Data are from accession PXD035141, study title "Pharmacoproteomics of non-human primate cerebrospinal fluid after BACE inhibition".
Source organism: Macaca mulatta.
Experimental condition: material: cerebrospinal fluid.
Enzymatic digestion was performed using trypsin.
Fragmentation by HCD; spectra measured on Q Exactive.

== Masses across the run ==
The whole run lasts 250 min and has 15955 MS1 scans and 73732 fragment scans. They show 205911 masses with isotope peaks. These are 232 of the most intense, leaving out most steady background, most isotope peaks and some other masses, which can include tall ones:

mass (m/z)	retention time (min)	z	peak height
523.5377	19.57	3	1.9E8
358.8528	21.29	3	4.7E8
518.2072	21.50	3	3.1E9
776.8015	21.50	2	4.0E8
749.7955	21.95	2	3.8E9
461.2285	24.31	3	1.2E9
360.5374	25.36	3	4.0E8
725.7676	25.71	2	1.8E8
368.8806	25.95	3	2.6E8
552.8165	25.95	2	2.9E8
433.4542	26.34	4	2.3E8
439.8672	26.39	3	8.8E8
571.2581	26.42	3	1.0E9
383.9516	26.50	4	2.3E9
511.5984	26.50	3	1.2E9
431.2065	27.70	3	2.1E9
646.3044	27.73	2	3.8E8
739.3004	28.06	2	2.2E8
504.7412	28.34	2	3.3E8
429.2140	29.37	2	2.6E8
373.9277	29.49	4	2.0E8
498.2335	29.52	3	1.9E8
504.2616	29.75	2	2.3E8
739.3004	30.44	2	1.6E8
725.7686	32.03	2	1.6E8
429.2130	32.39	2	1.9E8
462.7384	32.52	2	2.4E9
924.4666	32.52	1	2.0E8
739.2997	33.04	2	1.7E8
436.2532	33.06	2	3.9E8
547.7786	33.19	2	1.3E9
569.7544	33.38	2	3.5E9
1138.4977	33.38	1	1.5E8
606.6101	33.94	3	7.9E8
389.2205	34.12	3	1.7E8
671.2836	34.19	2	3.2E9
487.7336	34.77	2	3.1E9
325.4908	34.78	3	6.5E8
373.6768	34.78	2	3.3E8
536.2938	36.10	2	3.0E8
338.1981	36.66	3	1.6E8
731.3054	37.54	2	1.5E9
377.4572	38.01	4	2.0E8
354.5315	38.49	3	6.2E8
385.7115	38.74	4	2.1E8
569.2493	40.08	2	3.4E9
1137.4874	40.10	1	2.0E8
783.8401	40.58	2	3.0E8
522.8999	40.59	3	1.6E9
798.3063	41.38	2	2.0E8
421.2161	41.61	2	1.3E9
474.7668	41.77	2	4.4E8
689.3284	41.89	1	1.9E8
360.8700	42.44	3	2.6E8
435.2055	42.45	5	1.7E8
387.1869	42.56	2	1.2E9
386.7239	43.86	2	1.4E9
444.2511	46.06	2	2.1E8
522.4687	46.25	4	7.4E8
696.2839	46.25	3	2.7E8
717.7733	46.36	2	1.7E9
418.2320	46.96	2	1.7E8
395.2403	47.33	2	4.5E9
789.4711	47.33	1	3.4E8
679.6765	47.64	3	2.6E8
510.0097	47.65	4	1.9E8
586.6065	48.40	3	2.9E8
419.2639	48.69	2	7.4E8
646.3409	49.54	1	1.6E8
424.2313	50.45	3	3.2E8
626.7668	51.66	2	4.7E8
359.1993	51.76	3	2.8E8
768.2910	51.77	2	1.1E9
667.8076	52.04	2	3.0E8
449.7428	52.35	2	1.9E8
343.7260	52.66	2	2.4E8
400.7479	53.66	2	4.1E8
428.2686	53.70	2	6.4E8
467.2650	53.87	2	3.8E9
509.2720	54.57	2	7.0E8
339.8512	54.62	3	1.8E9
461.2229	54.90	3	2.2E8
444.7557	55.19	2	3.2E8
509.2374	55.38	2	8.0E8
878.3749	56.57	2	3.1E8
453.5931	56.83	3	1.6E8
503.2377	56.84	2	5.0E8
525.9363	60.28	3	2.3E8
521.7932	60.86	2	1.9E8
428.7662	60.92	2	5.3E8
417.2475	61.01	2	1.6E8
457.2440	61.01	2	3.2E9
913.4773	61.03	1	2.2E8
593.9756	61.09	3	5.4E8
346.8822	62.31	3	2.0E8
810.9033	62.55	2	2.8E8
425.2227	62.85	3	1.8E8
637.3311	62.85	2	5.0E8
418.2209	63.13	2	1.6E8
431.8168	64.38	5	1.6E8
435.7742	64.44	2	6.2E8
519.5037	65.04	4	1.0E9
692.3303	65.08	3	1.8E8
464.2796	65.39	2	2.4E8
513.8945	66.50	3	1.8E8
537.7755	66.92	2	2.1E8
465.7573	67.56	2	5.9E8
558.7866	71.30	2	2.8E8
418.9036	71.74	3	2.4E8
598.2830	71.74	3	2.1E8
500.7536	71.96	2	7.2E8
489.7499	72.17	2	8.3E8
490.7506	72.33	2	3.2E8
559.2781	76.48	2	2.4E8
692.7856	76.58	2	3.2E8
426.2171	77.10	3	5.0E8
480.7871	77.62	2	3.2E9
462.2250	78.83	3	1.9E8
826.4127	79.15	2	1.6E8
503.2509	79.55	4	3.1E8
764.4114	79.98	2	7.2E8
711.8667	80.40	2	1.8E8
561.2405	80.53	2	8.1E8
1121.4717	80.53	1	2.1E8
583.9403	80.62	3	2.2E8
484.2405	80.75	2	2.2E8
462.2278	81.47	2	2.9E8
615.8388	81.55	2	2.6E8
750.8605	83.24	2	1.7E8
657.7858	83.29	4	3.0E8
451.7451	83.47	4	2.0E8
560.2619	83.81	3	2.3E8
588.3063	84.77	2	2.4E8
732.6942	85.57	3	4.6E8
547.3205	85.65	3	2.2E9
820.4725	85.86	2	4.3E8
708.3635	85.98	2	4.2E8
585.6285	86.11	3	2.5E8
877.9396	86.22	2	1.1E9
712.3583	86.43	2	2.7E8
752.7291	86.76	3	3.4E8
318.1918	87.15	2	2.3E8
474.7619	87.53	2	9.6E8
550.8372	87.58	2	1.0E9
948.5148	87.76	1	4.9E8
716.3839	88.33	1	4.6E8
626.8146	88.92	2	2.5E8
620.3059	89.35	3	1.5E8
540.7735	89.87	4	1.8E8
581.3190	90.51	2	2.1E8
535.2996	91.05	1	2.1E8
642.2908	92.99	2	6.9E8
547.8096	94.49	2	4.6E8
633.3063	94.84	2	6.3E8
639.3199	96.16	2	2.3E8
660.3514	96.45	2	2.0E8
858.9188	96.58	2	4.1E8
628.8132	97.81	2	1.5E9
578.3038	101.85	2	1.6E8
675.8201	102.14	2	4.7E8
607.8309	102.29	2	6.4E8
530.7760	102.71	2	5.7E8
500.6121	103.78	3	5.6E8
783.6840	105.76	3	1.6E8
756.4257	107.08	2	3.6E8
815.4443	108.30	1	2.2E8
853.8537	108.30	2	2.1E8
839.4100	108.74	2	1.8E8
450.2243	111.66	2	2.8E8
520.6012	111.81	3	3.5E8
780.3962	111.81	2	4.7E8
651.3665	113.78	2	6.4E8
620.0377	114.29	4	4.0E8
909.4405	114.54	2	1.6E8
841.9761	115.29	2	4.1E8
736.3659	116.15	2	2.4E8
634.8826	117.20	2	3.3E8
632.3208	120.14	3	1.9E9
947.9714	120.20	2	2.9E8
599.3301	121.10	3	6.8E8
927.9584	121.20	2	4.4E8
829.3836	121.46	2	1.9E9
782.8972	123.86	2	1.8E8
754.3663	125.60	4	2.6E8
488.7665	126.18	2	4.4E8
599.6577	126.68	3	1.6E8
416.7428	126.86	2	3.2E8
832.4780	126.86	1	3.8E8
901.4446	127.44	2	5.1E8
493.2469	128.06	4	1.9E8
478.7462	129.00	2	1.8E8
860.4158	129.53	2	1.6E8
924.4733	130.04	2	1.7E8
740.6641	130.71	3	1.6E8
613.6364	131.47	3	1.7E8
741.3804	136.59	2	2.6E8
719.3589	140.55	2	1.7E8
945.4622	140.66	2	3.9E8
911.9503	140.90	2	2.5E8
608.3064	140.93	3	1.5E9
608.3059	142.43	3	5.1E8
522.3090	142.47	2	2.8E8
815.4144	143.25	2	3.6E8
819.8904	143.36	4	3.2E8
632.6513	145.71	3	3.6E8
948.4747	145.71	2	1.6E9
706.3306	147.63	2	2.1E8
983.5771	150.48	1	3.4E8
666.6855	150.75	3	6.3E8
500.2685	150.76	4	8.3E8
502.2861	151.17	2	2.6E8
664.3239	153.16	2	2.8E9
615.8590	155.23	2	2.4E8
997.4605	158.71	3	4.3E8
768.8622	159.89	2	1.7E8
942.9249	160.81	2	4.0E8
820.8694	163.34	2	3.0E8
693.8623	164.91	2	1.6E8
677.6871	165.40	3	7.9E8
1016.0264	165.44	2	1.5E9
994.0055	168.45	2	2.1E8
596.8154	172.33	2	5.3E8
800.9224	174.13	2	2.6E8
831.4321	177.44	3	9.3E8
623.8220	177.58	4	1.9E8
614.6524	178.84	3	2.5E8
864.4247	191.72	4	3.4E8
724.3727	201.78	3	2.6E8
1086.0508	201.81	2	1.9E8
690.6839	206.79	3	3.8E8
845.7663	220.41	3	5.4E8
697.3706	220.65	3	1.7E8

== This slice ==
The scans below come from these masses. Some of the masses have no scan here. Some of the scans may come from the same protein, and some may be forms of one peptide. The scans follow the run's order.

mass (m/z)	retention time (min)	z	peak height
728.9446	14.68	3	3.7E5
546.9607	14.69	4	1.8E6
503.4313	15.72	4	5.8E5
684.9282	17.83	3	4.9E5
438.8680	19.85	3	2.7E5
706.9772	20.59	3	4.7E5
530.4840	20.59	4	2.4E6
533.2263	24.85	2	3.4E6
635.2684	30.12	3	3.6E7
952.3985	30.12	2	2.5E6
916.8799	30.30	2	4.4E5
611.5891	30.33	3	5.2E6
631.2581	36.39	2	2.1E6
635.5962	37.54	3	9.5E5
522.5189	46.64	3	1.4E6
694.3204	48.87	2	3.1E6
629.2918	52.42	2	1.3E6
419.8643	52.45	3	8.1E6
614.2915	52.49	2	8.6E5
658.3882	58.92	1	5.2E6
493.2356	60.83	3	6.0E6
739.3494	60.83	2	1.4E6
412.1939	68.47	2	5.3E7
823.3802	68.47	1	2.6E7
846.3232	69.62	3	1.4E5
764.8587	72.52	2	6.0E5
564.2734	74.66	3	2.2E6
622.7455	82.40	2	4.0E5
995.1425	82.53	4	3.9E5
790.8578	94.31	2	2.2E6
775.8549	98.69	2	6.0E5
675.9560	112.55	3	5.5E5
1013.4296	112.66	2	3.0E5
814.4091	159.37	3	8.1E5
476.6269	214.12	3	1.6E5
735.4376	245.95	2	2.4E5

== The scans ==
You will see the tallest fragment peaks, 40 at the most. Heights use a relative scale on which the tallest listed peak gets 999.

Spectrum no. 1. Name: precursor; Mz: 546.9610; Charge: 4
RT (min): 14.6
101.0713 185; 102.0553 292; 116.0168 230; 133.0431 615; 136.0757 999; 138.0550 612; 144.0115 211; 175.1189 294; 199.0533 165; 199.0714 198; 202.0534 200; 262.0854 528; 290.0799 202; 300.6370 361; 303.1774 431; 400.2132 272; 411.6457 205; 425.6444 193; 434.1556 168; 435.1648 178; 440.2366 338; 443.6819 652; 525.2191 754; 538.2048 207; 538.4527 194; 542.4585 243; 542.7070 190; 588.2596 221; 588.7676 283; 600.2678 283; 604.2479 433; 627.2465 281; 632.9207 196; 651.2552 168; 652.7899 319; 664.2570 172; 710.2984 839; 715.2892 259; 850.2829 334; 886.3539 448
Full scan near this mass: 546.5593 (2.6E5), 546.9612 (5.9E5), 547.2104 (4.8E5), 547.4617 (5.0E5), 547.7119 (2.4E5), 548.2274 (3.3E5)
Putative peptide: C(+57.02)EDRC(+57.02)EQGTYGNDC(+57.02)HQR
Posterior probability: 0.99
From: Multiple epidermal growth factor-like domains protein 10 (MEGF10, A0A1D5QM22)
Fragment assignments:
ion	m/z
Q immonium	101.0713
E immonium	102.0553
a1	133.0431
Y immonium	136.0757
y1	175.1189
a2	262.0854
b2	290.0799
y4^2+	300.6370
y2	303.1774
b6^2+	425.6444
y7-NH3^2+	435.1648
y3	440.2366
y7^2+	443.6819
y8^2+	525.2191
precursor-H2O^4+	542.4585
precursor-NH3^4+	542.7070
y4	600.2678
y10^2+	604.2479
y5	715.2892
b6	850.2829
y7	886.3539

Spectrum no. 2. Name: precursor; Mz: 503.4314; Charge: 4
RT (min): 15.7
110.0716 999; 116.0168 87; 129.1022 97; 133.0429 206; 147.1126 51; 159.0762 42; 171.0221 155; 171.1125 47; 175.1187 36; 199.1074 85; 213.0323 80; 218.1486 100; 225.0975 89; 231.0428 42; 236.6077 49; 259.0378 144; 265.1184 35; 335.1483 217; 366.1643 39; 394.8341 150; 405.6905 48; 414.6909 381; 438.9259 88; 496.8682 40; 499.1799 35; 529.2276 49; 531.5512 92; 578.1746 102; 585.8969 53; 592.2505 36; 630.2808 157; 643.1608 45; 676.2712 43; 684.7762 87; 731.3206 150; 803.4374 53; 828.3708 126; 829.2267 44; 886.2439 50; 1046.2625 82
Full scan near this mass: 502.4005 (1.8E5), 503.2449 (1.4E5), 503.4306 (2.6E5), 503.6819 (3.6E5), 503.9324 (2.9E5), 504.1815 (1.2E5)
Putative peptide: C(+39.99)DC(+57.02)SHADGC(+57.02)HPTTGHC(+57.02)R
Posterior probability: 0.75
From: Multiple epidermal growth factor-like domains protein 10 (MEGF10, A0A1D5QM22), if the peptide is right
Fragment assignments:
ion	m/z
H immonium	110.0716
a1	116.0168
C(cam) immonium	133.0429
int. TG	159.0762
int. PT-CO	171.1125
y1	175.1187
int. PT	199.1074
int. SH	225.0975
a2	231.0428
y3^2+	236.6077
b2	259.0378
y4^2+	265.1184
y2	335.1483
y6^2+	366.1643
y10^3+	394.8341
y7-H2O^2+	405.6905
y7^2+	414.6909
y15^4+	438.9259
precursor-NH3^4+	499.1799
y4	529.2276
y14^3+	531.5512
y5	630.2808
b5	643.1608
y12-NH3^2+	676.2712
y12^2+	684.7762
y6	731.3206
y7	828.3708
b7	829.2267
b8	886.2439
b9	1046.2625

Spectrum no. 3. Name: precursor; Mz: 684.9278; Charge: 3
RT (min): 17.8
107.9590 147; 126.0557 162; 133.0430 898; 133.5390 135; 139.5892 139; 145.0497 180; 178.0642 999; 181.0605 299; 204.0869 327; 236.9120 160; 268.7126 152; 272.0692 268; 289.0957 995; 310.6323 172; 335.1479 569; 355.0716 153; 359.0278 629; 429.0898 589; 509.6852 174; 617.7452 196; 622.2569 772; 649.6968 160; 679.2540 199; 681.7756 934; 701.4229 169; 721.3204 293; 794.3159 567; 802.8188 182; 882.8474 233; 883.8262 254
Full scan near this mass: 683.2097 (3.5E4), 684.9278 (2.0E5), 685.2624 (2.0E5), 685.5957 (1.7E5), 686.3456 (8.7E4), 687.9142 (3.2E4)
Putative peptide: C(+57.02)QC(+57.02)QNGATC(+57.02)DHVTGEC(+57.02)R
Posterior probability: 0.90
From: Multiple epidermal growth factor-like domains protein 10 (MEGF10, A0A1D5QM22)
Fragment assignments:
ion	m/z
a1	133.0430
b2-NH3	272.0692
b2	289.0957
y2	335.1479
y10^2+	617.7452
y5	622.2569
precursor-NH3^3+	679.2540
y12^2+	681.7756
y6	721.3204
y14-NH3^2+	794.3159
y14^2+	802.8188
y15^2+	882.8474

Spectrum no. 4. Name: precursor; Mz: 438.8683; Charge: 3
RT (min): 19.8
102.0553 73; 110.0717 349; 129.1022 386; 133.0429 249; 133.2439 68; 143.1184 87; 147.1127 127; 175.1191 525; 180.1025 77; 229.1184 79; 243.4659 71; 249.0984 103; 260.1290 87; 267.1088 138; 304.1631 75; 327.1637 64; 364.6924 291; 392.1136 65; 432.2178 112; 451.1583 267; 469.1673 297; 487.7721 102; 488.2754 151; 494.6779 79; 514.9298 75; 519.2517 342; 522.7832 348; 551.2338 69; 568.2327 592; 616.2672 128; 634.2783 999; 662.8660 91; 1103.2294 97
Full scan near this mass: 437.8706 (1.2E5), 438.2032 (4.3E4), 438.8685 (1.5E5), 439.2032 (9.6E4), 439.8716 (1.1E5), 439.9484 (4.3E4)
Putative peptide: EHSDVIDSQER
Posterior probability: 0.99
From: Osteopontin isoform a (SPP1, F7F5M6)
Fragment assignments:
ion	m/z
a1	102.0553
H immonium	110.0717
y1	175.1191
int. ID	229.1184
b2-H2O	249.0984
y4^2+	260.1290
b2	267.1088
y2	304.1631
y3	432.2178
b4-H2O	451.1583
b4	469.1673
y4	519.2517
b5	568.2327
y5-H2O	616.2672
y5	634.2783

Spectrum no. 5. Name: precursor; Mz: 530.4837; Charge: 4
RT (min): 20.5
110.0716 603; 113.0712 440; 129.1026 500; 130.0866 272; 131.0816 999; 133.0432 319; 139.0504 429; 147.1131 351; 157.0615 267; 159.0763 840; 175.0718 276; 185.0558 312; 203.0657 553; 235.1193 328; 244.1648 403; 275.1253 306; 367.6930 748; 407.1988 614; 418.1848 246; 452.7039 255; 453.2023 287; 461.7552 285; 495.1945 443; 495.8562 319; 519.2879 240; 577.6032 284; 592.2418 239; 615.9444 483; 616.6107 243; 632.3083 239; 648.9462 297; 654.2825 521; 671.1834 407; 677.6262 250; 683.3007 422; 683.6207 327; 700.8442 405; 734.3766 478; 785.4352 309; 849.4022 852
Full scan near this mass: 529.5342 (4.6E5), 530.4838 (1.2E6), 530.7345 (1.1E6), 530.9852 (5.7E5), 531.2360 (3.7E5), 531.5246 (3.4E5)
Putative peptide: ASDDSNEHSDVIDSQERSK
Posterior probability: 0.99
From: Osteopontin isoform a (SPP1, F7F5M6)
Fragment assignments:
ion	m/z
H immonium	110.0716
y1-H2O	129.1026
y1-NH3	130.0866
a2	131.0816
y1	147.1131
b2	159.0763
int. SD-CO	175.0718
int. SD-H2O	185.0558
int. SD	203.0657
y6^2+	367.6930
y4	519.2879
y15^3+	577.6032
y16^3+	615.9444
y11^2+	632.3083
y17^3+	654.2825
y18^3+	683.3007
y12^2+	700.8442
y6	734.3766
y7	849.4022

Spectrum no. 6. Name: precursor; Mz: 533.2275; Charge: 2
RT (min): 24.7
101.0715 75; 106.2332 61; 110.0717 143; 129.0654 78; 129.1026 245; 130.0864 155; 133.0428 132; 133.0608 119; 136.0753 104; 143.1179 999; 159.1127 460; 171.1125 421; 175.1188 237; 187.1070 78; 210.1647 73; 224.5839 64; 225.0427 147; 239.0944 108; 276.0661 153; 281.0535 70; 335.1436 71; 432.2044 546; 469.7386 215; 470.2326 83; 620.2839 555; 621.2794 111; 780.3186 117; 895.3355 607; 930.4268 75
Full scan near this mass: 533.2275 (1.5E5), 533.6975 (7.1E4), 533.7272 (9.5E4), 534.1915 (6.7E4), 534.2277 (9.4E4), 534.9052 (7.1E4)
Putative peptide: GIDC(+57.02)STPC(+57.02)R
Posterior probability: 0.99
From: Multiple epidermal growth factor-like domains protein 10 (MEGF10, A0A1D5QM22)
Fragment assignments:
ion	m/z
C(cam) immonium	133.0428
a2	143.1179
b2	171.1125
y1	175.1188
int. DC(+57.02)	276.0661
y2	335.1436
y3	432.2044
y5	620.2839
y6	780.3186
y7	895.3355

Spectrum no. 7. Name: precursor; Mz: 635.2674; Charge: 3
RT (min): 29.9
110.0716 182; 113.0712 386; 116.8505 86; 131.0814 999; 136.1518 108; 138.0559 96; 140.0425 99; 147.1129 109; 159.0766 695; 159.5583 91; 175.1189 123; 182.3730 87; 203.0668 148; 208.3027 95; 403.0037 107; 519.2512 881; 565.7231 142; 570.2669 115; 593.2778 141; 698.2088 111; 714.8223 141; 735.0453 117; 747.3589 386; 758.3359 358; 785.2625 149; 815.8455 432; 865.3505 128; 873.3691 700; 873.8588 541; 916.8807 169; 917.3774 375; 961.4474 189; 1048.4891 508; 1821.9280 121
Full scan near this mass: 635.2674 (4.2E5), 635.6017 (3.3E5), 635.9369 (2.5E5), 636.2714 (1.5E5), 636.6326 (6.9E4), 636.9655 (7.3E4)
Compared with scan 5, the neutral mass is about 215.13 Da lighter. Recurring here: scan 5's b2. Shifted by that mass, divided by the ion's charge: scan 5's y6 to 519.2512 (y4 here), y12^2+ to 593.2778 (y10^2+ here).
Putative peptide: ASDDSNEHSDVIDSQER
Posterior probability: 0.99
From: Osteopontin isoform a (SPP1, F7F5M6)
Fragment assignments:
ion	m/z
H immonium	110.0716
a2	131.0814
b2	159.0766
y1	175.1189
int. SD	203.0668
y4	519.2512
y10^2+	593.2778
y12^2+	714.8223
y6	747.3589
y13^2+	758.3359
y14^2+	815.8455
b16^2+	865.3505
y15^2+	873.3691
y16^2+	916.8807
y8	961.4474
y9	1048.4891

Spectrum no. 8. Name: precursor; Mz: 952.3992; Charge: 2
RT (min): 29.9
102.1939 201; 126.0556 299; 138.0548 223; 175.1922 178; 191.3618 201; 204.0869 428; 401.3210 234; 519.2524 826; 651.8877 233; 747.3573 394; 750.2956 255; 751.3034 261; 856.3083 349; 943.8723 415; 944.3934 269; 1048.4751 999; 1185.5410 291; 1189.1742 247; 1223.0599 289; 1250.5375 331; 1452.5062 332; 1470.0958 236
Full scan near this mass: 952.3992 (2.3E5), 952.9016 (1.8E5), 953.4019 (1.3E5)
Same neutral mass as scan 7, in a different charge state and at about the same time. Recurring here: that scan's y4, y6 and y9.
Putative peptide: ASDDSNEHSDVIDSQER
Posterior probability: 0.90
From: Osteopontin isoform a (SPP1, F7F5M6)
Fragment assignments:
ion	m/z
y4	519.2524
y6	747.3573
b8	856.3083
precursor-NH3^2+	943.8723
y9	1048.4751
y10	1185.5410

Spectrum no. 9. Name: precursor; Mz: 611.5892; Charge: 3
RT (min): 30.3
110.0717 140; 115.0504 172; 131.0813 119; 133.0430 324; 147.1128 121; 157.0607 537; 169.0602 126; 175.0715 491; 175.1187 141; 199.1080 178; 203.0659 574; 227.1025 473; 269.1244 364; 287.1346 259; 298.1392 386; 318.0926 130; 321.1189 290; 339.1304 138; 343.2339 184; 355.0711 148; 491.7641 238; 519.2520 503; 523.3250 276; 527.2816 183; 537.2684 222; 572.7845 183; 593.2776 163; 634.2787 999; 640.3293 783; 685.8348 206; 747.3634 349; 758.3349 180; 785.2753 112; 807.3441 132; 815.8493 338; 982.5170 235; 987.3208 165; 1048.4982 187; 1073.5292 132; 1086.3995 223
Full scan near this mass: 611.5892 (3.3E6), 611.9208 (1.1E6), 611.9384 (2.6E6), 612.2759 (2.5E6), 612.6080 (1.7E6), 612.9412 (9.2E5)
Compared with scan 7, the neutral mass is about 71.03 Da lighter. The peaks in common include that scan's y1, y4, y6, y9, y10^2+, y13^2+ and y14^2+.
Putative peptide: SDDSNEHSDVIDSQER
Posterior probability: 0.99
From: Osteopontin isoform a (SPP1, F7F5M6)
Fragment assignments:
ion	m/z
H immonium	110.0717
a2	175.0715
y1	175.1187
b2	203.0659
y2-NH3	287.1346
b3	318.0926
y4	519.2520
y10^2+	593.2776
y5	634.2787
y6	747.3634
y13^2+	758.3349
b7	785.2753
y14-NH3^2+	807.3441
y14^2+	815.8493
b9	987.3208
y9	1048.4982
b10	1086.3995

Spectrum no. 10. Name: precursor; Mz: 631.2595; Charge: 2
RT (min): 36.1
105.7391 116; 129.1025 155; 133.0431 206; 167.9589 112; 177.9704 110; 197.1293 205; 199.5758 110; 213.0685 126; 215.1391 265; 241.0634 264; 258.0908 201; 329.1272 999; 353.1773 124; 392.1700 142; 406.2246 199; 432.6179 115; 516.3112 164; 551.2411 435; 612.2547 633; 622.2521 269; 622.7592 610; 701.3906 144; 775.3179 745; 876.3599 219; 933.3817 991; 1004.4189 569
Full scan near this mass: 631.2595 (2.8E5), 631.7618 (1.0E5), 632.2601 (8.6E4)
Putative peptide: C(+57.02)PAGTYGYGC(+57.02)R
Posterior probability: 0.99
From: Multiple epidermal growth factor-like domains protein 10 (MEGF10, A0A1D5QM22)
Fragment assignments:
ion	m/z
a1	133.0431
b2	258.0908
b3	329.1272
y3	392.1700
y10^2+	551.2411
y5	612.2547
precursor-H2O^2+	622.2521
y6	775.3179
y7	876.3599
y8	933.3817
y9	1004.4189

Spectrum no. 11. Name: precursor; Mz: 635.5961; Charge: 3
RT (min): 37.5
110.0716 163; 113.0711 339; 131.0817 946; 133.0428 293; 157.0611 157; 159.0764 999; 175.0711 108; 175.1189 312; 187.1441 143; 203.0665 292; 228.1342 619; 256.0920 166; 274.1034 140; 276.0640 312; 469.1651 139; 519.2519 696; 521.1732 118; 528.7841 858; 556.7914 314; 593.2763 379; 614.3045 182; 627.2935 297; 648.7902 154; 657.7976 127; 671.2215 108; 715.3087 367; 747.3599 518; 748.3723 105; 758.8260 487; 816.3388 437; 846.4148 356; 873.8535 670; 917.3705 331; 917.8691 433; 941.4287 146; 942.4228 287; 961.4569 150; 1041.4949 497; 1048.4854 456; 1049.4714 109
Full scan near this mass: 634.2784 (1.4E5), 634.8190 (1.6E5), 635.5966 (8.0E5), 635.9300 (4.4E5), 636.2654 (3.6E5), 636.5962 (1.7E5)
Compared with scan 8, this peptide measures about 0.98 Da heavier. Shared peaks include scan 8's y4, y6 and y9.
Putative peptide: ASDDSN(+0.98)EHSDVIDSQER
Posterior probability: 0.99
From: Osteopontin isoform a (SPP1, F7F5M6)
Fragment assignments:
ion	m/z
H immonium	110.0716
a2	131.0817
b2	159.0764
int. SD-CO	175.0711
y1	175.1189
int. SD	203.0665
b3-H2O	256.0920
b3	274.1034
int. SN(+0.98)EH	469.1651
y4	519.2519
b10-H2O^2+	521.1732
y10^2+	593.2763
y11-H2O^2+	648.7902
y11^2+	657.7976
y12^2+	715.3087
y6	747.3599
y13^2+	758.8260
y14^2+	816.3388
y15^2+	873.8535
y16^2+	917.3705
y16^2+ isotope	917.8691
y8	961.4569
y9	1048.4854

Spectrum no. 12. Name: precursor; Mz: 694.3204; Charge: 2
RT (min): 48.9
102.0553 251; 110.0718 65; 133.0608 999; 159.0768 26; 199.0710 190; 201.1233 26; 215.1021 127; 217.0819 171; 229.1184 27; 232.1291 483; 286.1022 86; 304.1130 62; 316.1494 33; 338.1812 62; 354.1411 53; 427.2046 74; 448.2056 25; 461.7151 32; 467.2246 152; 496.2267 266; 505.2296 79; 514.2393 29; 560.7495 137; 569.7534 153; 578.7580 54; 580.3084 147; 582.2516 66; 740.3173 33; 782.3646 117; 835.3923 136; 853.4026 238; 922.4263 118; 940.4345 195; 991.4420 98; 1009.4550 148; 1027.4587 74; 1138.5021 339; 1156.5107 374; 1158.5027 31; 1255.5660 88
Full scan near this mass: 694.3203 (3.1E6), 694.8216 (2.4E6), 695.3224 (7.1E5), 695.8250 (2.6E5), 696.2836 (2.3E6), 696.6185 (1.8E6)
Putative peptide: ISHELDSASSEVN
Posterior probability: 0.99
From: Osteopontin isoform a (SPP1, F7F5M6)
Fragment assignments:
ion	m/z
E immonium	102.0553
H immonium	110.0718
y1	133.0608
int. SA	159.0768
int. SE-H2O	199.0710
b2	201.1233
y2-NH3	215.1021
int. SE	217.0819
int. LD	229.1184
y2	232.1291
int. SSE-H2O	286.1022
int. SSE	304.1130
int. LDS	316.1494
b3	338.1812
int. SHE	354.1411
b8^2+	427.2046
y4	448.2056
b9-H2O^2+	461.7151
b4	467.2246
b10-H2O^2+	505.2296
b10^2+	514.2393
b11-H2O^2+	569.7534
b11^2+	578.7580
b5	580.3084
b7	782.3646
b8-H2O	835.3923
b8	853.4026
b9-H2O	922.4263
b9	940.4345
b10-H2O	1009.4550
b10	1027.4587
b11-H2O	1138.5021
b11	1156.5107
b12	1255.5660

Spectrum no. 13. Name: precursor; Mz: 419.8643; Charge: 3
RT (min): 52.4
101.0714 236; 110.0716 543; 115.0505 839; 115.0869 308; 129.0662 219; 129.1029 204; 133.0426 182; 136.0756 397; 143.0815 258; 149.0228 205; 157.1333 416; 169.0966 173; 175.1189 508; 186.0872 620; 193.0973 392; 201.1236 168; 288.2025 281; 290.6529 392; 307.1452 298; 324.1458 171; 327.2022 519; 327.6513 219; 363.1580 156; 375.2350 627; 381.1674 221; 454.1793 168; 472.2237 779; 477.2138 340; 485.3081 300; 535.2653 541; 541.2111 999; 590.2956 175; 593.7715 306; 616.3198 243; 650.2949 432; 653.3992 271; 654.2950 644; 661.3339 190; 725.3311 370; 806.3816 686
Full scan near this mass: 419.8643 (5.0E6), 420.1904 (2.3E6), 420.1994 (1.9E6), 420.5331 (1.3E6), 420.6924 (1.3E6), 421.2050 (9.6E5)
Putative peptide: AGWHGVDC(+57.02)SIR
Posterior probability: 0.99
From: Multiple epidermal growth factor-like domains protein 10 (MEGF10, A0A1D5QM22)
Fragment assignments:
ion	m/z
a2	101.0714
H immonium	110.0716
b2	129.0662
C(cam) immonium	133.0426
y1	175.1189
y2	288.2025
y3	375.2350
int. GWH	381.1674
y8^2+	472.2237
y4	535.2653
y10^2+	593.7715
y5	650.2949
y7	806.3816

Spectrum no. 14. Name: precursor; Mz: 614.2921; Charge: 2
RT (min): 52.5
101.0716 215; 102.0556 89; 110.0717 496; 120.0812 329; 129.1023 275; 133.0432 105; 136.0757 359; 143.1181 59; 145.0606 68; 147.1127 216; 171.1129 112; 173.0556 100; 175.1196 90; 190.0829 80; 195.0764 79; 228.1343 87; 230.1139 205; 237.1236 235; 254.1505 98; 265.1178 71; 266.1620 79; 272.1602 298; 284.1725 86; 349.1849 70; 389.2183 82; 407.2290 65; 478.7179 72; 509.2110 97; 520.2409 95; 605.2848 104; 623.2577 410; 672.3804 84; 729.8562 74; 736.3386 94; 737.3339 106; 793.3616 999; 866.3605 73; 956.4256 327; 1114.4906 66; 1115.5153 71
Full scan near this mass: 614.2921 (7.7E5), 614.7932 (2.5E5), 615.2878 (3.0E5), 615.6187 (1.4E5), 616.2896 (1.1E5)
Putative peptide: LGTYGINC(+57.02)SSR
Posterior probability: 0.99
From: Multiple epidermal growth factor-like domains protein 10 (MEGF10, A0A1D5QM22)
Fragment assignments:
ion	m/z
C(cam) immonium	133.0432
Y immonium	136.0757
a2	143.1181
b2	171.1129
y1	175.1196
int. IN	228.1343
int. TY-CO	237.1236
b3-H2O	254.1505
int. TY	265.1178
b3	272.1602
y3	349.1849
y8^2+	478.7179
y4	509.2110
y9-H2O^2+	520.2409
precursor-H2O^2+	605.2848
y5	623.2577
y6	736.3386
y7	793.3616
y8	956.4256
y10	1114.4906

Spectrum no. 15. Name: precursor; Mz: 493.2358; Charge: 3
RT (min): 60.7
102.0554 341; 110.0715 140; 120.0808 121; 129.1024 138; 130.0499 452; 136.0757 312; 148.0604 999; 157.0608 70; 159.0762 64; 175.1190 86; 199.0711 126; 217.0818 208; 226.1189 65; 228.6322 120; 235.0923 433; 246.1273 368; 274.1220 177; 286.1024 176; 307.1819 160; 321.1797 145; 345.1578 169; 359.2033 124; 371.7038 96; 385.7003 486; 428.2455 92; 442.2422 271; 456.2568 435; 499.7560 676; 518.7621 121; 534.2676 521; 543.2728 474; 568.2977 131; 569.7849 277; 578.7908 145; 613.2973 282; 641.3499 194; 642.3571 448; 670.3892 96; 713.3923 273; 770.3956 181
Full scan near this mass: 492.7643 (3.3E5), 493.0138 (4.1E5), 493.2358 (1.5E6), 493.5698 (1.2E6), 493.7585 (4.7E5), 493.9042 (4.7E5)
Putative peptide: FRISHELDSASSE
Posterior probability: 0.99
From: Osteopontin isoform a (SPP1, F7F5M6)
Fragment assignments:
ion	m/z
E immonium	102.0554
H immonium	110.0715
F immonium	120.0808
y1-H2O	130.0499
y1	148.0604
int. SA	159.0762
y2-H2O	217.0818
y2	235.0923
b5^2+	321.1797
b6^2+	385.7003
b7^2+	442.2422
b8^2+	499.7560
b9-H2O^2+	534.2676
b9^2+	543.2728
b10-H2O^2+	569.7849
b10^2+	578.7908
b11-H2O^2+	613.2973
b5	641.3499
b6	770.3956

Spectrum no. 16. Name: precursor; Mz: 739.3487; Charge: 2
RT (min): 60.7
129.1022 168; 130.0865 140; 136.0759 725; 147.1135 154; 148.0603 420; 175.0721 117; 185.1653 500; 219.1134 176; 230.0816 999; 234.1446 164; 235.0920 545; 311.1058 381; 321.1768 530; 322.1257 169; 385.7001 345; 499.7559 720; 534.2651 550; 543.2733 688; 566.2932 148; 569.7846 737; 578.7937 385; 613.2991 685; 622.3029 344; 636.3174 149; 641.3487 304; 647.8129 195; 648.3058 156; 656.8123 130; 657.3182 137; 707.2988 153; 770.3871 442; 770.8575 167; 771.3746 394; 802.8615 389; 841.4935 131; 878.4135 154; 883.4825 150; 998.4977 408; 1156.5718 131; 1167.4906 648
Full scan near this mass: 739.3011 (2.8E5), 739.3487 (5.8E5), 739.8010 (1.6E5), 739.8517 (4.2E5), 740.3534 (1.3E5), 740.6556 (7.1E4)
Same neutral mass as scan 15, at another charge and at about the same time. Recurring here: that scan's b5, b6, b6^2+, b8^2+, b9^2+, b10^2+, y1 and y2.
Putative peptide: FRISHELDSASSE
Posterior probability: 0.99
From: Osteopontin isoform a (SPP1, F7F5M6)
Fragment assignments:
ion	m/z
y1	148.0603
int. SS	175.0721
y2	235.0920
y3	322.1257
b6^2+	385.7001
b8^2+	499.7559
b9-H2O^2+	534.2651
b9^2+	543.2733
b10-H2O^2+	569.7846
b10^2+	578.7937
b11-H2O^2+	613.2991
b11^2+	622.3029
b5	641.3487
b12-H2O^2+	656.8123
b12-NH3^2+	657.3182
b6	770.3871
b7	883.4825
b8	998.4977
b10	1156.5718

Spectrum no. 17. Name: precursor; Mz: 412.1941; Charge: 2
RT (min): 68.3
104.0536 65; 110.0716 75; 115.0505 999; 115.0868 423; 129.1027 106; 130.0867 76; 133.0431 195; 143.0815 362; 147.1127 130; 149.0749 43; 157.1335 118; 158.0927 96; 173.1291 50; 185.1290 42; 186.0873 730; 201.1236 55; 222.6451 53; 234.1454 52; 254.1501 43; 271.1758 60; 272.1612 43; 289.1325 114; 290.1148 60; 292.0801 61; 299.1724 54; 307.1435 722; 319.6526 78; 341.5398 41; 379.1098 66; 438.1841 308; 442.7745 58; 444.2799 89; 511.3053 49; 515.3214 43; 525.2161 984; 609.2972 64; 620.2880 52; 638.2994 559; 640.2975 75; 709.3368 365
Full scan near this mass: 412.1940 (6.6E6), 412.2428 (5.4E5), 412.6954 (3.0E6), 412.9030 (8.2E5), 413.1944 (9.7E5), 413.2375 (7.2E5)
Putative peptide: NAC(+57.02)AM(+15.99)LK
Posterior probability: 0.90
From: GDP-fucose protein O-fucosyltransferase 1 (POFUT1, H9FS63)
Fragment assignments:
ion	m/z
M immonium	104.0536
y1-H2O	129.1027
y1-NH3	130.0867
C(cam) immonium	133.0431
y1	147.1127
a2	158.0927
b2	186.0873
y5^2+	319.6526
int. C(+57.02)AM(+15.99)	379.1098
y5	638.2994
y6	709.3368

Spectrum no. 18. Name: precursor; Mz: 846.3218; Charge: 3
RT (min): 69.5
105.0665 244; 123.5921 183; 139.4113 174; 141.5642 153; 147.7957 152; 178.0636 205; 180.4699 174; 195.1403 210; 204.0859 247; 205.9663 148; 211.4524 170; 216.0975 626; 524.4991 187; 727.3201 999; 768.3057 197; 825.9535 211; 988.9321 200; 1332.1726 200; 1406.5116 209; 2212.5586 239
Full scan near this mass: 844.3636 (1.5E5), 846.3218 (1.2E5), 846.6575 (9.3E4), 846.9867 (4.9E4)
Putative peptide: SQC(+57.02)C(+57.02)PGFYESGEM(+15.99)C(+57.02)VPHC(+57.02)ADK selected as M+2
Posterior probability: 0.40
Alternatives: SQC(+57.02)C(+57.02)P(+15.99)GFYESGEMC(+57.02)VPHC(+57.02)ADK selected as M+2 (prob. 0.15)
The site of the modification is ambiguous.
From: Multiple epidermal growth factor-like domains protein 10 (MEGF10, A0A1D5QM22), if the peptide is right
Fragment assignments for the leading candidate:
ion	m/z
b2	216.0975
y6	727.3201
y13^2+	768.3057

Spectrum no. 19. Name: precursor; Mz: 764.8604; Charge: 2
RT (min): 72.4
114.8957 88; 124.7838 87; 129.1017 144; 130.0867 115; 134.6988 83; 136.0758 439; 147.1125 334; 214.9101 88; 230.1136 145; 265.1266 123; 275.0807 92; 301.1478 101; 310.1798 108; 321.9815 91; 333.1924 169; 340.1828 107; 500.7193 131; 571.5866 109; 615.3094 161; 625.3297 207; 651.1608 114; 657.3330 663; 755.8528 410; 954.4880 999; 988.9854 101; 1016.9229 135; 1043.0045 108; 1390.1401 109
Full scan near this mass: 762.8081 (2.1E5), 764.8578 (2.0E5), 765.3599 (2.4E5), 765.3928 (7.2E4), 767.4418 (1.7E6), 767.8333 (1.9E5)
Putative peptide: QTAC(+57.02)NPEIAYAYK
Posterior probability: 0.99
From: Complement C5 (C5, F7GHV1)
Fragment assignments:
ion	m/z
y1-H2O	129.1017
y1-NH3	130.0867
Y immonium	136.0758
y1	147.1125
b2	230.1136
int. C(+57.02)N	275.0807
b3	301.1478
y2	310.1798
int. PEI	340.1828
y5	615.3094
precursor-H2O^2+	755.8528
y8	954.4880

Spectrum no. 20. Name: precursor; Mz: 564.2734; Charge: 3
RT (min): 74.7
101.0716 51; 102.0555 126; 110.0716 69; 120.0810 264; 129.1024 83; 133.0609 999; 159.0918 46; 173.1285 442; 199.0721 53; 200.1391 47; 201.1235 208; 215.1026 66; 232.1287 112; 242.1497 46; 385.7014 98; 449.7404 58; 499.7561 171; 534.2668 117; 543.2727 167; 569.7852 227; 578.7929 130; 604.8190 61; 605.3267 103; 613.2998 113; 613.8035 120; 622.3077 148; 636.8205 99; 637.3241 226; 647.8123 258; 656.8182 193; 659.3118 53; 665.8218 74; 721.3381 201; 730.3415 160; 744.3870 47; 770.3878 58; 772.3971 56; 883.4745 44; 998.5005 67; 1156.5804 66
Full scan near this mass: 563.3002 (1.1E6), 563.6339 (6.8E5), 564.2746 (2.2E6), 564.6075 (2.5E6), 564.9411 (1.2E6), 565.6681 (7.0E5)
Against scan 15, the neutral mass is about 213.11 Da heavier. Shared peaks include that scan's b6, b6^2+, b8^2+, b9^2+ and b10^2+.
Putative peptide: FRISHELDSASSEVN
Posterior probability: 0.99
From: Osteopontin isoform a (SPP1, F7F5M6)
Fragment assignments:
ion	m/z
E immonium	102.0555
H immonium	110.0716
F immonium	120.0810
y1	133.0609
int. IS-CO	173.1285
int. IS	201.1235
y2-NH3	215.1026
y2	232.1287
b6^2+	385.7014
b8^2+	499.7561
b9-H2O^2+	534.2668
b9^2+	543.2727
b10-H2O^2+	569.7852
b10^2+	578.7929
b11-H2O^2+	613.2998
b11-H2O^2+ isotope	613.8035
b11^2+	622.3077
b12-H2O^2+	656.8182
b12^2+	665.8218
b13-H2O^2+	721.3381
b13^2+	730.3415
b6	770.3878
b7	883.4745
b8	998.5005
b10	1156.5804

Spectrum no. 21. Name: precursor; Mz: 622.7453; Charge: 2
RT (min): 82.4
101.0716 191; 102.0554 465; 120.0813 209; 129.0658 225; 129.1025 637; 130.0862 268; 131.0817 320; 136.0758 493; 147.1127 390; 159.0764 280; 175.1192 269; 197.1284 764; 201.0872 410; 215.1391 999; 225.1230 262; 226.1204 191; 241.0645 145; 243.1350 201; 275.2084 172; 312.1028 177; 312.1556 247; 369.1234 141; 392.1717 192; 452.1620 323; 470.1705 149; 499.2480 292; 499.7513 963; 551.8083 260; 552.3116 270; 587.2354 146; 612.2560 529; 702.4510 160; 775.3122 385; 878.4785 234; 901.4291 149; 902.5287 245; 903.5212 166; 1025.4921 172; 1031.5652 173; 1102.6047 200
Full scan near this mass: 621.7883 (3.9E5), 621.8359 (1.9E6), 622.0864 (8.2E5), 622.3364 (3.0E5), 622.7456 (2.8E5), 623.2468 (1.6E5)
Against scan 10, the neutral mass is about 17.03 Da lighter. Shared peaks include that scan's y3 and y5. Shifted by that mass: scan 10's b2 to 241.0645, b3 to 312.1028.
Putative peptide: C(+39.99)PAGTYGYGC(+57.02)R
Posterior probability: 0.75
From: Multiple epidermal growth factor-like domains protein 10 (MEGF10, A0A1D5QM22), if the peptide is right
Fragment assignments:
ion	m/z
Y immonium	136.0758
y1	175.1192
int. PAG	226.1204
b2	241.0645
b3	312.1028
b4	369.1234
y3	392.1717
b5-H2O	452.1620
b5	470.1705
y5	612.2560

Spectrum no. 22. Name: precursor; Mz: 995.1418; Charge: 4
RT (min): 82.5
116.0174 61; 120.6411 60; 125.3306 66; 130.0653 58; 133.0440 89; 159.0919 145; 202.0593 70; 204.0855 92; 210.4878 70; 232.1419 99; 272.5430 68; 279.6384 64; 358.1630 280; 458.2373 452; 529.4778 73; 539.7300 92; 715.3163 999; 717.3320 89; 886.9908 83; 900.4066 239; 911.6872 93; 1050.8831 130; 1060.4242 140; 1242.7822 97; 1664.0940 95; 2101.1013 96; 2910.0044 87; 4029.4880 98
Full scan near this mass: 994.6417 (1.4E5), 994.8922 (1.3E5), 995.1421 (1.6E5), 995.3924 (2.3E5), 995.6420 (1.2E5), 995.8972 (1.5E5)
Putative peptide: C(+57.02)PC(+57.02)QNGGVC(+57.02)HHVTGEC(+57.02)SC(+57.02)PSGWMGTVC(+57.02)GQPC(+57.02)PEGR selected as M+2
Posterior probability: 0.60
From: Multiple epidermal growth factor-like domains protein 10 (MEGF10, A0A1D5QM22), if the peptide is right
Fragment assignments:
ion	m/z
a1	133.0440
W immonium	159.0919
y2	232.1419
y6^2+	358.1630
y4	458.2373
y6	715.3163
b23^3+	886.9908
y8	900.4066
b18^2+	1050.8831
y9	1060.4242

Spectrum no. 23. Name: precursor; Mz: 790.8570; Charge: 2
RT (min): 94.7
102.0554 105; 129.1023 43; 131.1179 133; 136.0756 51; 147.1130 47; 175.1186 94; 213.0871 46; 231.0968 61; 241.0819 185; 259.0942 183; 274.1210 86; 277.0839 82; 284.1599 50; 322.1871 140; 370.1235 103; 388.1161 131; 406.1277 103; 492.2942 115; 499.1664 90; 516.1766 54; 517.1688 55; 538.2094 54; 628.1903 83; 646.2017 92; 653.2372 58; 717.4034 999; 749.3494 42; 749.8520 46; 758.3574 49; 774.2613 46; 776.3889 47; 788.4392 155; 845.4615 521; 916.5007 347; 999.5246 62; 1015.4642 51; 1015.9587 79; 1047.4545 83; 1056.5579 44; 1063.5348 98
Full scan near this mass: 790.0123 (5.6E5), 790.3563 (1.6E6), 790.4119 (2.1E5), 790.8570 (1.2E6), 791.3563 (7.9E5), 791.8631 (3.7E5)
Putative peptide: none found

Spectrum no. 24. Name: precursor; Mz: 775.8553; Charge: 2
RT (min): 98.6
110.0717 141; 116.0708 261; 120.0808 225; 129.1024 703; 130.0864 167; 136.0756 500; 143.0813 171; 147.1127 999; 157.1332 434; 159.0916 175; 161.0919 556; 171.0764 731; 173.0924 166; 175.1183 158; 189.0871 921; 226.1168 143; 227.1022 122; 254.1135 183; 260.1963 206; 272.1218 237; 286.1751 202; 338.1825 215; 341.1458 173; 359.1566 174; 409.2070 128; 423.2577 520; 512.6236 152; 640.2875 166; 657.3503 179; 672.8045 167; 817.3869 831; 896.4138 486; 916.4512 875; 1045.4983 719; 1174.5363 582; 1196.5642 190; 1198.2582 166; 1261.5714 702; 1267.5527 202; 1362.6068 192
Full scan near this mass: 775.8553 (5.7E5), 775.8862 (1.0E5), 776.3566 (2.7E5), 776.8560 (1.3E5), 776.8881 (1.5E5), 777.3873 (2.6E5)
Putative peptide: TSTSEEVC(+57.02)SFYLK
Posterior probability: 0.99
From: Complement C5 (C5, F7GHV1)
Fragment assignments:
ion	m/z
F immonium	120.0808
y1-H2O	129.1024
y1-NH3	130.0864
Y immonium	136.0756
y1	147.1127
a2	161.0919
b2-H2O	171.0764
b2	189.0871
y2	260.1963
b3-H2O	272.1218
b4-H2O	359.1566
y3	423.2577
y5	657.3503
y11-H2O^2+	672.8045
y6	817.3869
y7	916.4512
y8	1045.4983
y9	1174.5363
y10	1261.5714
y11	1362.6068

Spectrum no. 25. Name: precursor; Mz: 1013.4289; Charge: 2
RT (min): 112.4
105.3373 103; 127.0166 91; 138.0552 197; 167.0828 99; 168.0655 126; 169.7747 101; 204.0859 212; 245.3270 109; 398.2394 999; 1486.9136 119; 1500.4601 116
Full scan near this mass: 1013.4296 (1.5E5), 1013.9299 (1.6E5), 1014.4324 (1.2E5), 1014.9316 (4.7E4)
Putative peptide: C(+57.02)PPGYTGAFC(+57.02)EDLC(+57.02)PPGK
Posterior probability: 0.60
From: Multiple epidermal growth factor-like domains protein 10 (MEGF10, A0A1D5QM22), if the peptide is right
Fragment assignments:
ion	m/z
y4	398.2394

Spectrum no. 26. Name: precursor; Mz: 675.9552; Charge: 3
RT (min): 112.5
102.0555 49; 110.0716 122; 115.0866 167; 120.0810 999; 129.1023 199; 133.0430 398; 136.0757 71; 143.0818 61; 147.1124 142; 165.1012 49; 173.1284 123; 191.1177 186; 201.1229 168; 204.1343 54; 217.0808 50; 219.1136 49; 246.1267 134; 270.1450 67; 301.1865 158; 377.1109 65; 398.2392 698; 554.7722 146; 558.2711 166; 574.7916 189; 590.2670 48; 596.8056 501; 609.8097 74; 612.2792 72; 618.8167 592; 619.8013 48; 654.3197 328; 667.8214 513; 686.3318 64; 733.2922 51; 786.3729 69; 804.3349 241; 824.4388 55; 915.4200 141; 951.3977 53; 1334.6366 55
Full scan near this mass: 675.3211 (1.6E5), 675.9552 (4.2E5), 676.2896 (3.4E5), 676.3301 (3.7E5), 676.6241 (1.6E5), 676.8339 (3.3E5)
Putative peptide: C(+57.02)PPGYTGAFC(+57.02)EDLC(+57.02)PPGK
Posterior probability: 0.99
From: Multiple epidermal growth factor-like domains protein 10 (MEGF10, A0A1D5QM22)
Fragment assignments:
ion	m/z
E immonium	102.0555
F immonium	120.0810
y1-H2O	129.1023
a1	133.0430
Y immonium	136.0757
y1	147.1124
int. AF-CO	191.1177
y2	204.1343
int. AF	219.1136
y3	301.1865
y4	398.2392
y5	558.2711
y6-NH3	654.3197
b7	733.2922
y7	786.3729
b8	804.3349
y8	915.4200
b9	951.3977

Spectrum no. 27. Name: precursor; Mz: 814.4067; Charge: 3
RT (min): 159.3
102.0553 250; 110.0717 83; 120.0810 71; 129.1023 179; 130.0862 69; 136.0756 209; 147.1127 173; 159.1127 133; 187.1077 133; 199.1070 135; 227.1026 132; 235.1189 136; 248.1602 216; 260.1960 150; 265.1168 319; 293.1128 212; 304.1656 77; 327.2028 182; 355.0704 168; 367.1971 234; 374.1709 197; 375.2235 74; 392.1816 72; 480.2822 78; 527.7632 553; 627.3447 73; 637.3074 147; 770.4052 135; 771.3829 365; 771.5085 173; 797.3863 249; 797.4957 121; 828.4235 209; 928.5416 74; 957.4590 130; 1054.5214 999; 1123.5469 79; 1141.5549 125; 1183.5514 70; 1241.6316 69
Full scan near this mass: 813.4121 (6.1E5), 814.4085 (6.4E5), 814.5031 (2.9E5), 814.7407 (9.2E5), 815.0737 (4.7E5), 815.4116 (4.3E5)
Putative peptide: EYVLPHFSVSVEPESNFIGYK
Posterior probability: 0.99
From: Complement C5 (C5, F7GHV1)
Fragment assignments:
ion	m/z
a1	102.0553
H immonium	110.0717
F immonium	120.0810
y1-H2O	129.1023
y1-NH3	130.0862
Y immonium	136.0756
y1	147.1127
int. SV-CO	159.1127
int. SV	187.1077
int. EP-CO	199.1070
int. EP	227.1026
int. PH	235.1189
a2	265.1168
b2	293.1128
y3	367.1971
b3-H2O	374.1709
b3	392.1816
y4	480.2822
y9^2+	527.7632
y5	627.3447
y7	828.4235
y8	957.4590
y9	1054.5214
y10	1183.5514

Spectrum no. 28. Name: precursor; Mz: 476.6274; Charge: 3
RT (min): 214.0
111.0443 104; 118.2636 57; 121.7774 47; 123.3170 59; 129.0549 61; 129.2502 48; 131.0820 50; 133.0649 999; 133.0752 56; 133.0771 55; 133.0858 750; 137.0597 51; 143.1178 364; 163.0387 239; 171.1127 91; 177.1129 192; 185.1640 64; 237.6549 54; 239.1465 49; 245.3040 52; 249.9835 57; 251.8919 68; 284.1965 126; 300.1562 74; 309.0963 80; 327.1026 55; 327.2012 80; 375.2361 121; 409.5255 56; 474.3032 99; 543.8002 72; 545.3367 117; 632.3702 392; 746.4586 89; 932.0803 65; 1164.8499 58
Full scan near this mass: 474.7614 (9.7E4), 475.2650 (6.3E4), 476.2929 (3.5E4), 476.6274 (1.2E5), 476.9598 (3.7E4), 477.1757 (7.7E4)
Putative peptide: GLLVGEILSAVLSR selected as M+1
Posterior probability: 0.90
From: Complement C5 (C5, F7GHV1)
Fragment assignments:
ion	m/z
a2	143.1178
b2	171.1127
y4^2+	237.6549
b3	284.1965
int. GEI	300.1562
y3	375.2361
y4	474.3032
y5	545.3367
y6	632.3702

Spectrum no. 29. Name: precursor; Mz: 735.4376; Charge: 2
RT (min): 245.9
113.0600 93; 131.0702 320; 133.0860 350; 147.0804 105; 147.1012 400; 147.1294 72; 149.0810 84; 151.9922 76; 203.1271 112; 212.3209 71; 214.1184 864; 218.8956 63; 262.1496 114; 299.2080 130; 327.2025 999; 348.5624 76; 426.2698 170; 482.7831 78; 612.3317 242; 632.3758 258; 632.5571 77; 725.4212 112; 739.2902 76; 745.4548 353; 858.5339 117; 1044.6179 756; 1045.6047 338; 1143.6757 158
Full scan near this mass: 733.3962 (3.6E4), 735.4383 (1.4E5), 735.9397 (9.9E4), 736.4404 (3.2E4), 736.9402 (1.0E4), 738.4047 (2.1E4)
Putative peptide: (+43.01)-GLLVGEILSAVLSR
Posterior probability: 0.90
From: Complement C5 (C5, F7GHV1)
Fragment assignments:
ion	m/z
b2	214.1184
y2	262.1496
a3	299.2080
b3	327.2025
b4	426.2698
b6	612.3317
y6	632.3758
b7	725.4212
y7	745.4548
y8	858.5339
y10	1044.6179
y11	1143.6757

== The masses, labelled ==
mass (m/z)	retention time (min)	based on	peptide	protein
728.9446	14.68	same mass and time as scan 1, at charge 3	C(+57.02)EDRC(+57.02)EQGTYGNDC(+57.02)HQR	MEGF10
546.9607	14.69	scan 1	C(+57.02)EDRC(+57.02)EQGTYGNDC(+57.02)HQR	MEGF10
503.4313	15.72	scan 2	C(+39.99)DC(+57.02)SHADGC(+57.02)HPTTGHC(+57.02)R (uncertain)	MEGF10, if the peptide is right
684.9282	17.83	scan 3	C(+57.02)QC(+57.02)QNGATC(+57.02)DHVTGEC(+57.02)R	MEGF10
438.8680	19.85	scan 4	EHSDVIDSQER	SPP1
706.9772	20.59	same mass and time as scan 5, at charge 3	ASDDSNEHSDVIDSQERSK	SPP1
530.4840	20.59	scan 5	ASDDSNEHSDVIDSQERSK	SPP1
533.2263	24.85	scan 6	GIDC(+57.02)STPC(+57.02)R	MEGF10
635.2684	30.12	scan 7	ASDDSNEHSDVIDSQER	SPP1
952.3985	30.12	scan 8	ASDDSNEHSDVIDSQER	SPP1
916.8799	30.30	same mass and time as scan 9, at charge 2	SDDSNEHSDVIDSQER	SPP1
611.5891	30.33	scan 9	SDDSNEHSDVIDSQER	SPP1
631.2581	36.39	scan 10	C(+57.02)PAGTYGYGC(+57.02)R	MEGF10
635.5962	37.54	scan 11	ASDDSN(+0.98)EHSDVIDSQER	SPP1
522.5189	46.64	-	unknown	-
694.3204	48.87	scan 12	ISHELDSASSEVN	SPP1
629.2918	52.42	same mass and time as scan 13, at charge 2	AGWHGVDC(+57.02)SIR	MEGF10
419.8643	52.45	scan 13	AGWHGVDC(+57.02)SIR	MEGF10
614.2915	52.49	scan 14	LGTYGINC(+57.02)SSR	MEGF10
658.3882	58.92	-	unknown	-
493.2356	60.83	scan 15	FRISHELDSASSE	SPP1
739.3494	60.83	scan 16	FRISHELDSASSE	SPP1
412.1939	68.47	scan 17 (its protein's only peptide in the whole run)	NAC(+57.02)AM(+15.99)LK	POFUT1 (rests on one peptide)
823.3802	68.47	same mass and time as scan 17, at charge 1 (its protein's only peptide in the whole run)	NAC(+57.02)AM(+15.99)LK	POFUT1 (rests on one peptide)
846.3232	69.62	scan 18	SQC(+57.02)C(+57.02)PGFYESGEM(+15.99)C(+57.02)VPHC(+57.02)ADK selected as M+2 (only a guess)	MEGF10, if the peptide is right
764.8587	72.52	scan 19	QTAC(+57.02)NPEIAYAYK	Complement C5 (F7GHV1)
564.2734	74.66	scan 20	FRISHELDSASSEVN	SPP1
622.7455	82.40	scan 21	C(+39.99)PAGTYGYGC(+57.02)R (uncertain)	MEGF10, if the peptide is right
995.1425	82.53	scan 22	C(+57.02)PC(+57.02)QNGGVC(+57.02)HHVTGEC(+57.02)SC(+57.02)PSGWMGTVC(+57.02)GQPC(+57.02)PEGR selected as M+2 (uncertain)	MEGF10, if the peptide is right
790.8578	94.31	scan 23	unknown	-
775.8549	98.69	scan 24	TSTSEEVC(+57.02)SFYLK	Complement C5 (F7GHV1)
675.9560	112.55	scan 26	C(+57.02)PPGYTGAFC(+57.02)EDLC(+57.02)PPGK	MEGF10
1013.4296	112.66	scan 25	C(+57.02)PPGYTGAFC(+57.02)EDLC(+57.02)PPGK (uncertain)	MEGF10, if the peptide is right
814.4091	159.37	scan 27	EYVLPHFSVSVEPESNFIGYK	Complement C5 (F7GHV1)
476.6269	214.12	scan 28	GLLVGEILSAVLSR selected as M+1	Complement C5 (F7GHV1)
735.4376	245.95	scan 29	(+43.01)-GLLVGEILSAVLSR	Complement C5 (F7GHV1)

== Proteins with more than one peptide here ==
- Scans 1, 3, 6, 10, 13, 14 and 26: 7 peptides of Multiple epidermal growth factor-like domains protein 10 (MEGF10, A0A1D5QM22). These scans cover residues 178-229, 436-455, 475-485 and 789-799 of its 1137 residues. Scans 2, 18, 21, 22 and 25 may belong here too.
- Scans 4, 5, 7, 8, 9, 11, 12, 15, 16 and 20: 7 peptides of Osteopontin isoform a (SPP1, F7F5M6). These scans cover residues 250-268 and 300-314 of its 314 residues.
- Scans 19, 24, 27, 28 and 29: 4 peptides of Complement C5 (C5, F7GHV1). These scans cover residues 221-241, 981-994, 1368-1380 and 1550-1562 of its 1676 residues.